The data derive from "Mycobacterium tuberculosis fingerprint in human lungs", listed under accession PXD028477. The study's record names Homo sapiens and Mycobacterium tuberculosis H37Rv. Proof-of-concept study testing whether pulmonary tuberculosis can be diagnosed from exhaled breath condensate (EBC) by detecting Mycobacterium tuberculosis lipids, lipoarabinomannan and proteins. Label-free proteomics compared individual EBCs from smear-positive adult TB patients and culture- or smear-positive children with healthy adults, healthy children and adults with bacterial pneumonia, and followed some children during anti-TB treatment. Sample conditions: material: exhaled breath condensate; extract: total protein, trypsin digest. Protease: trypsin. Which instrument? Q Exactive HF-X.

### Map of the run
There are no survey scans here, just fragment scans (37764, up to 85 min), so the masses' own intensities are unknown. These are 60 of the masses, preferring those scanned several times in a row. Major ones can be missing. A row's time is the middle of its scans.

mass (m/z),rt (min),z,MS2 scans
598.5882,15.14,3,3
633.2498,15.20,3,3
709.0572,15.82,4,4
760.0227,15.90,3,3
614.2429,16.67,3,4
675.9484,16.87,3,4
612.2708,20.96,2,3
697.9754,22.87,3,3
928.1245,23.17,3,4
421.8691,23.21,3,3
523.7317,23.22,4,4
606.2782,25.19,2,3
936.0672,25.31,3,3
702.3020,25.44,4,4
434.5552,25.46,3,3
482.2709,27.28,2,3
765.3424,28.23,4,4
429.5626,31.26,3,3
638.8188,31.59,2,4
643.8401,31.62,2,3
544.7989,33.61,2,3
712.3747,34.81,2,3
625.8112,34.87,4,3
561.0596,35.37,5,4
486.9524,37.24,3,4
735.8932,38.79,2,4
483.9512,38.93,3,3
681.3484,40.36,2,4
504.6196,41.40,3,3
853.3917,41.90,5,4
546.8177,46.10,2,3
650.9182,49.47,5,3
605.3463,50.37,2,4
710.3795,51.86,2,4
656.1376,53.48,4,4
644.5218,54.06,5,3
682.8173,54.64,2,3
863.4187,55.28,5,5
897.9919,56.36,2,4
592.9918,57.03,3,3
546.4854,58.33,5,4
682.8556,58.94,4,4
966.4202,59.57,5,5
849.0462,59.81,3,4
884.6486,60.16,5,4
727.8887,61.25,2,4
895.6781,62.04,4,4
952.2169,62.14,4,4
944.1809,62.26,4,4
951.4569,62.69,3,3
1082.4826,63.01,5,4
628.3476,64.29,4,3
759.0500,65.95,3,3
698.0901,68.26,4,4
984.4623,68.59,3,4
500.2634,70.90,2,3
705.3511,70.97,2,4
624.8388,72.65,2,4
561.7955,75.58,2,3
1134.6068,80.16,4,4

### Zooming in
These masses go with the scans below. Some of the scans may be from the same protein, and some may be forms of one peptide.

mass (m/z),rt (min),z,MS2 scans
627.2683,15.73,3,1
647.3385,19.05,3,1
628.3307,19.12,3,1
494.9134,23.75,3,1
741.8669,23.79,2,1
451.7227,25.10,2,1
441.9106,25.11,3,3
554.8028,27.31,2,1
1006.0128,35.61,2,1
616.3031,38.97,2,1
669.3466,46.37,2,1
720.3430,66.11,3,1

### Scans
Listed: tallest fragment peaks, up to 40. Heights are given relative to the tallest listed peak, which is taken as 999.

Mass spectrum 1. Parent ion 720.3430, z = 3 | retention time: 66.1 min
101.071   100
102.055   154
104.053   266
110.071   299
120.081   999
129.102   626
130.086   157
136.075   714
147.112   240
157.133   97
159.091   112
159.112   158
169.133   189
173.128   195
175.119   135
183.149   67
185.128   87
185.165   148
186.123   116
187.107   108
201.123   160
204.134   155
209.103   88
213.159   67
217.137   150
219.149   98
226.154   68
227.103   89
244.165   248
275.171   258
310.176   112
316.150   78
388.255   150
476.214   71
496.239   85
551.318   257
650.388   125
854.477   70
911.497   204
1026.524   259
Peak assignments: 102.055 = E immonium; 104.053 = M immonium; 120.081 = F immonium; 129.102 = y1-H2O; 130.086 = y1-NH3; 136.075 = Y immonium; 147.112 = y1; 157.133 = int. IA-CO; 173.128 = int. SL-CO; 185.128 = int. IA; 186.123 = y2-H2O; 187.107 = y2-NH3; 201.123 = int. SL; 204.134 = y2; 217.137 = a2; 275.171 = y3; 316.150 = int. SLD; 388.255 = y4; 551.318 = y5; 650.388 = y6; 854.477 = y8; 911.497 = y9; 1026.524 = y10
Candidate peptides:
1. IMNGEADAMSLDGGFVYIAGK | 0.90

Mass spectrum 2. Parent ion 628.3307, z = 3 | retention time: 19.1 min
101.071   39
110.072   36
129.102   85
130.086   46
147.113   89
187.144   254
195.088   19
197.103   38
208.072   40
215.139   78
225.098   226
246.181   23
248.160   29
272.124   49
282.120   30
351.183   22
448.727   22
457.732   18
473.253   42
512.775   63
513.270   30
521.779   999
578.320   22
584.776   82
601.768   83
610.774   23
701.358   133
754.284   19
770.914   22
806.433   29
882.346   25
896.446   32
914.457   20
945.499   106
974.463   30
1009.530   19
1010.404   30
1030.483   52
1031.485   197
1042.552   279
Peak assignments: 101.071 = Q immonium; 110.072 = H immonium; 129.102 = y1-H2O; 130.086 = y1-NH3; 147.113 = y1; 272.124 = b3; 351.183 = y7++; 701.358 = y7; 770.914 = y14++; 806.433 = y15++
Candidate peptides:
1. GDVAFVKHQTVPQNTGGK | 0.60

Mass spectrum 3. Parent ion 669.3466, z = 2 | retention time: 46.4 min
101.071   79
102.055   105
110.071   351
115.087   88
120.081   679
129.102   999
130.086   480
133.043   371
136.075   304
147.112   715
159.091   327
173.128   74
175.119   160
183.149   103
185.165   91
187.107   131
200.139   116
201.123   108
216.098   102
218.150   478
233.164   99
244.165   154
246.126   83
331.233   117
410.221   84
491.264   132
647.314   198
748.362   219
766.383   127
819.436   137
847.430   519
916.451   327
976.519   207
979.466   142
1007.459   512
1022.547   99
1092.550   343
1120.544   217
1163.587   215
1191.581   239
Peak assignments: 120.081 = F immonium; 129.102 = y1-H2O; 130.086 = y1-NH3; 133.043 = C(cam) immonium; 147.112 = y1; 200.139 = y2-H2O; 201.123 = y2-NH3; 218.150 = y2; 233.164 = a2; 331.233 = y3; 491.264 = y4; 647.314 = b5; 748.362 = b6; 819.436 = a7; 847.430 = b7; 979.466 = a8; 1007.459 = b8; 1092.550 = a9; 1120.544 = b9; 1163.587 = a10; 1191.581 = b10
Candidate peptides:
1. LFRDDTVC(cam)LAK | 0.99

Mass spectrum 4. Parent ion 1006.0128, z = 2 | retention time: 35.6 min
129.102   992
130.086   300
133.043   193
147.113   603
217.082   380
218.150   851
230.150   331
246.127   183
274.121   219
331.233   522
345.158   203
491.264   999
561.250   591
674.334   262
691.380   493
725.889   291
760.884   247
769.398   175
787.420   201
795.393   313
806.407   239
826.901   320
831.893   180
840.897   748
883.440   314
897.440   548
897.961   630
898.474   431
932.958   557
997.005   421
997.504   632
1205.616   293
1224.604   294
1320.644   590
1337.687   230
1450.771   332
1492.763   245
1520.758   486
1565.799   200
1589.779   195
Against scan 3, the neutral mass is about 673.33 Da heavier. The peaks in common include that scan's y1, y2, y3 and y4. Moved by the same mass: scan 3's b5 to 1320.644 (b11 here), b7 to 1520.758 (b13 here).
Peak assignments: 129.102 = y1-H2O; 130.086 = y1-NH3; 133.043 = C(cam) immonium; 147.113 = y1; 217.082 = b2; 218.150 = y2; 230.150 = int. TK; 246.127 = int. C(cam)L-CO; 274.121 = int. C(cam)L; 331.233 = y3; 345.158 = int. C(cam)LA; 491.264 = y4; 561.250 = b5; 674.334 = b6; 691.380 = y6; 725.889 = y12++; 760.884 = b13++; 787.420 = b7; 806.407 = y7; 831.893 = b14-H2O++; 840.897 = b14++; 897.440 = b15++; 932.958 = b16++; 997.005 = p-H2O++; 997.504 = p-NH3++; 1205.616 = b10; 1224.604 = y10; 1320.644 = b11; 1337.687 = y11; 1450.771 = y12; 1492.763 = a13; 1520.758 = b13; 1565.799 = y13
Candidate peptides:
1. SETKDLLFRDDTVC(cam)LAK | 0.99

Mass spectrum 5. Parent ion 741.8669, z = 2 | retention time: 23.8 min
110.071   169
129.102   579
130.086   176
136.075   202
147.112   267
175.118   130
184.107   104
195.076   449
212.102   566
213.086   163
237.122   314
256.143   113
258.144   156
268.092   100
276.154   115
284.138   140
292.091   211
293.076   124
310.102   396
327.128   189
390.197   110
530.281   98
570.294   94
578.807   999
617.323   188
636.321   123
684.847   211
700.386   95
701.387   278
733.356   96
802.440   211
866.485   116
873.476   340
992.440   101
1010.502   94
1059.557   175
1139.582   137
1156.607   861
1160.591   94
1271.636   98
Peak assignments: 129.102 = y1-H2O; 130.086 = y1-NH3; 147.112 = y1; 184.107 = a2; 195.076 = b2-NH3; 212.102 = b2; 213.086 = int. PD; 256.143 = int. PW-CO; 258.144 = y2-H2O; 276.154 = y2; 284.138 = int. PW; 310.102 = b3-NH3; 327.128 = b3; 390.197 = y3; 530.281 = y8++; 570.294 = y9-NH3++; 578.807 = y9++; 617.323 = y5; 636.321 = y10++; 684.847 = y11++; 733.356 = p-NH3++; 802.440 = y6; 873.476 = y7; 1059.557 = y8; 1139.582 = y9-NH3; 1156.607 = y9; 1271.636 = y10
Candidate peptides:
1. NPDPWAK(cam)NLNEK | 0.90

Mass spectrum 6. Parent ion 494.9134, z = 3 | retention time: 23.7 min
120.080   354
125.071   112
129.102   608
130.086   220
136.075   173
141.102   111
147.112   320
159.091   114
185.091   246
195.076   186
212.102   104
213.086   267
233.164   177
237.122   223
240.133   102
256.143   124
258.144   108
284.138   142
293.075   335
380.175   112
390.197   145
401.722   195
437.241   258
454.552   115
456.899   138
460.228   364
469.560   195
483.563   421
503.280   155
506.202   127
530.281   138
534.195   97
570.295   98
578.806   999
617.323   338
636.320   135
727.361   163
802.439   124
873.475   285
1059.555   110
The same neutral mass as scan 5, at another charge and at about the same time. The peaks in common include that scan's y3, y5, y6, y7, y8, y8++, y9++ and y10++.
Peak assignments: 129.102 = y1-H2O; 130.086 = y1-NH3; 147.112 = y1; 159.091 = W immonium; 185.091 = int. PD-CO; 195.076 = b2-NH3; 212.102 = b2; 213.086 = int. PD; 256.143 = int. PW-CO; 258.144 = y2-H2O; 284.138 = int. PW; 390.197 = y3; 401.722 = y6++; 437.241 = y7++; 456.899 = y11+++; 503.280 = y4; 530.281 = y8++; 570.295 = y9-NH3++; 578.806 = y9++; 617.323 = y5; 636.320 = y10++; 802.439 = y6; 873.475 = y7; 1059.555 = y8
Candidate peptides:
1. NPDPWAK(cam)NLNEK | 0.90

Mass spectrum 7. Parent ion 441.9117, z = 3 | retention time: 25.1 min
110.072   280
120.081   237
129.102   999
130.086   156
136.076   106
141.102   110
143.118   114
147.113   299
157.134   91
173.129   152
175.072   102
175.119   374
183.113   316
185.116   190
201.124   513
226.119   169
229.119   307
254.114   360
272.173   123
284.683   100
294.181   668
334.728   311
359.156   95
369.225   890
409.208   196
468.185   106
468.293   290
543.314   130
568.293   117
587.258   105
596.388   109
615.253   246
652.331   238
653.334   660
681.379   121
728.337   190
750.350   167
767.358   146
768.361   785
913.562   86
Peak assignments: 110.072 = H immonium; 120.081 = F immonium; 175.072 = a2; 175.119 = y1; 185.116 = y3++; 272.173 = y2; 294.181 = int. VPP; 369.225 = y3; 468.185 = b5; 468.293 = y4; 587.258 = a6; 596.388 = y5; 615.253 = b6; 728.337 = b7; 913.562 = y8
Candidate peptides:
1. DSAHGFLKVPPR | 0.99

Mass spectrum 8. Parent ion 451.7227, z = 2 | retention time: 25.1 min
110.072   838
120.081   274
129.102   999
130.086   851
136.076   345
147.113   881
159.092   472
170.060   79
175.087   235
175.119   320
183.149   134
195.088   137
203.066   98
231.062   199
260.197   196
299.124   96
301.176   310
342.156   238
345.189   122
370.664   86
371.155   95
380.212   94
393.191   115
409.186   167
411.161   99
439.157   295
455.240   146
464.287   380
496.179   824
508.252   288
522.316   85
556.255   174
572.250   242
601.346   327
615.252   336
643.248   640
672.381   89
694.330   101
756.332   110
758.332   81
Peak assignments: 110.072 = H immonium; 120.081 = F immonium; 129.102 = y1-H2O; 130.086 = y1-NH3; 147.113 = y1; 195.088 = int. HG; 203.066 = a2; 231.062 = b2; 260.197 = y2; 301.176 = y5++; 342.156 = int. HGF; 380.212 = y7++; 411.161 = a4; 439.157 = b4; 455.240 = int. HGFL; 464.287 = y4; 496.179 = b5; 601.346 = y5; 615.252 = a6; 643.248 = b6; 672.381 = y6; 756.332 = b7
Candidate peptides:
1. (fo)-DSAHGFLK | 0.85

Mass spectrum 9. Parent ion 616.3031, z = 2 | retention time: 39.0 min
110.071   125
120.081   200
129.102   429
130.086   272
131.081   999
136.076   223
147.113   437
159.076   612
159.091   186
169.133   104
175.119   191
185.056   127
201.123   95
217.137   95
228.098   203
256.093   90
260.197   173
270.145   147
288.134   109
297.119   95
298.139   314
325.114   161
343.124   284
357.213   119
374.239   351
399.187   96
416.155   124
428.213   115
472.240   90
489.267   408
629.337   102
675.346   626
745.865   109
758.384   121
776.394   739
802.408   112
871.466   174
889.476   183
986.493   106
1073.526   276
Peak assignments: 129.102 = y1-H2O; 130.086 = y1-NH3; 131.081 = a2; 147.113 = y1; 159.076 = b2; 159.091 = W immonium; 185.056 = int. SD(-h2o); 228.098 = b3-H2O; 256.093 = int. ASD(-h2o); 260.197 = y2; 288.134 = int. TW; 298.139 = int. SD(-h2o)L; 325.114 = b4-H2O; 343.124 = b4; 357.213 = y3-NH3; 374.239 = y3; 399.187 = int. SD(-h2o)LT; 416.155 = int. WDN; 472.240 = y4-NH3; 489.267 = y4; 675.346 = y5; 758.384 = y6-H2O; 776.394 = y6; 871.466 = y7-H2O; 889.476 = y7; 986.493 = y8; 1073.526 = y9
Candidate peptides:
1. SASD(-h2o)LTWDNLK | 0.85

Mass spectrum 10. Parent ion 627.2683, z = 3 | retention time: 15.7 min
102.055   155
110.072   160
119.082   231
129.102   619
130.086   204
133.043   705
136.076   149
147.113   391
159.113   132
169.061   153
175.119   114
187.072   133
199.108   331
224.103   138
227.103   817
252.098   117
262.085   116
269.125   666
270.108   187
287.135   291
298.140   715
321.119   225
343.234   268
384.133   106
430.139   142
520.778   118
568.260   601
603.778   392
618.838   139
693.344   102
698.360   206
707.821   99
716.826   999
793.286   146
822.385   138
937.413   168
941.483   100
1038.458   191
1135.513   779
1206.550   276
Peak assignments: 102.055 = a1; 129.102 = y1-H2O; 130.086 = y1-NH3; 133.043 = C(cam) immonium; 147.113 = y1; 169.061 = b2-H2O; 187.072 = b2; 199.108 = int. PT; 227.103 = int. PE; 262.085 = int. TC(cam); 270.108 = b3-H2O; 298.140 = int. PEA; 343.234 = y3; 430.139 = b4-H2O; 568.260 = y9++; 603.778 = y10++; 693.344 = y5; 707.821 = y12-H2O++; 716.826 = y12++; 793.286 = int. PTDEC(cys)K; 822.385 = y6; 937.413 = y7; 1038.458 = y8; 1135.513 = y9; 1206.550 = y10
Candidate peptides:
1. EGTC(cam)PEAPTDEC(cys)KPVK | 0.90

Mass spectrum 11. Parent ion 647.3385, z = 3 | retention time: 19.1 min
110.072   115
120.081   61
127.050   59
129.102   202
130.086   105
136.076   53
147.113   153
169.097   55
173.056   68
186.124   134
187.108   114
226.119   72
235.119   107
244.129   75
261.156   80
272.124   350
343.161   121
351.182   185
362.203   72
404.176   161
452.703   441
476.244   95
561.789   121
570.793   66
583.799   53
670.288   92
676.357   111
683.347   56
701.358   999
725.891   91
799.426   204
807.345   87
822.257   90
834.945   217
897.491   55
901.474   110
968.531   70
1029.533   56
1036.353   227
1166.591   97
Peak assignments: 110.072 = H immonium; 120.081 = F immonium; 129.102 = y1-H2O; 130.086 = y1-NH3; 147.113 = y1; 173.056 = b2; 186.124 = y2-H2O; 187.108 = y2-NH3; 226.119 = int. PQ; 244.129 = a3; 261.156 = y3; 272.124 = b3; 343.161 = b4; 351.182 = y7++; 362.203 = y4; 476.244 = y5; 561.789 = b10-H2O++; 570.793 = b10++; 583.799 = y11++; 676.357 = y12++; 683.347 = y7-H2O; 701.358 = y7; 725.891 = y13++; 799.426 = y14++; 834.945 = y15++; 901.474 = y9; 1029.533 = y10; 1166.591 = y11
Candidate peptides:
1. GDVAFVK(cam)HQTVPQNTGGK | 0.90

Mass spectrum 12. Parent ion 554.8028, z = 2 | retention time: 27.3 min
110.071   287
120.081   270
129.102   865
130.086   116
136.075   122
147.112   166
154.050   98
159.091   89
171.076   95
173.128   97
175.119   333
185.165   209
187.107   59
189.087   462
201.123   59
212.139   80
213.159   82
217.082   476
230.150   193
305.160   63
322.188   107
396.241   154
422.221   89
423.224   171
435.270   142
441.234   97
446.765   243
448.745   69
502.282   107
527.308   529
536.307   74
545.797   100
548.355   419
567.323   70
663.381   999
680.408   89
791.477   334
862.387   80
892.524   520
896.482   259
Against scan 4, the neutral mass is about 902.42 Da lighter. Shared peaks include that scan's b2. Shifted by that mass: scan 4's y10 to 322.188 (y2 here), y11 to 435.270 (y3 here), y12 to 548.355 (y4 here), y13 to 663.381 (y5 here).
Peak assignments: 120.081 = F immonium; 175.119 = y1; 189.087 = a2; 212.139 = int. TK-H2O; 217.082 = b2; 230.150 = int. TK; 305.160 = y2-NH3; 322.188 = y2; 396.241 = y6++; 435.270 = y3; 446.765 = y7++; 502.282 = y8-H2O++; 545.797 = p-H2O++; 548.355 = y4; 663.381 = y5; 791.477 = y6; 892.524 = y7
Candidate peptides:
1. SETKDLLFR | 0.99

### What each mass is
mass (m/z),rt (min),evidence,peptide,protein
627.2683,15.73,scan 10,EGTC(cam)PEAPTDEC(cys)KPVK,TF
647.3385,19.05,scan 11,GDVAFVK(cam)HQTVPQNTGGK,TF
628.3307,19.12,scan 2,GDVAFVKHQTVPQNTGGK (uncertain),"TF, if the peptide is right"
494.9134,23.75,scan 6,NPDPWAK(cam)NLNEK,TF
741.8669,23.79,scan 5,NPDPWAK(cam)NLNEK,TF
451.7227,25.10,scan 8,(fo)-DSAHGFLK,TF
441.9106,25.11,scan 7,DSAHGFLKVPPR,TF
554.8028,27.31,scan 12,SETKDLLFR,TF
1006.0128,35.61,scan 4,SETKDLLFRDDTVC(cam)LAK,TF
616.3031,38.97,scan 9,SASD(-h2o)LTWDNLK,TF
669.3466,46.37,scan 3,LFRDDTVC(cam)LAK,TF
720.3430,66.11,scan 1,IMNGEADAMSLDGGFVYIAGK,TF

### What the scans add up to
- Scans 1, 3, 4, 5, 6, 7, 8, 9, 10, 11 and 12: 10 peptides of Serotransferrin (TF, P02787). These scans cover residues 316-327, 347-362, 400-420, 454-464, 547-576 and 643-659 of its 698 residues. Scan 2 may belong here too.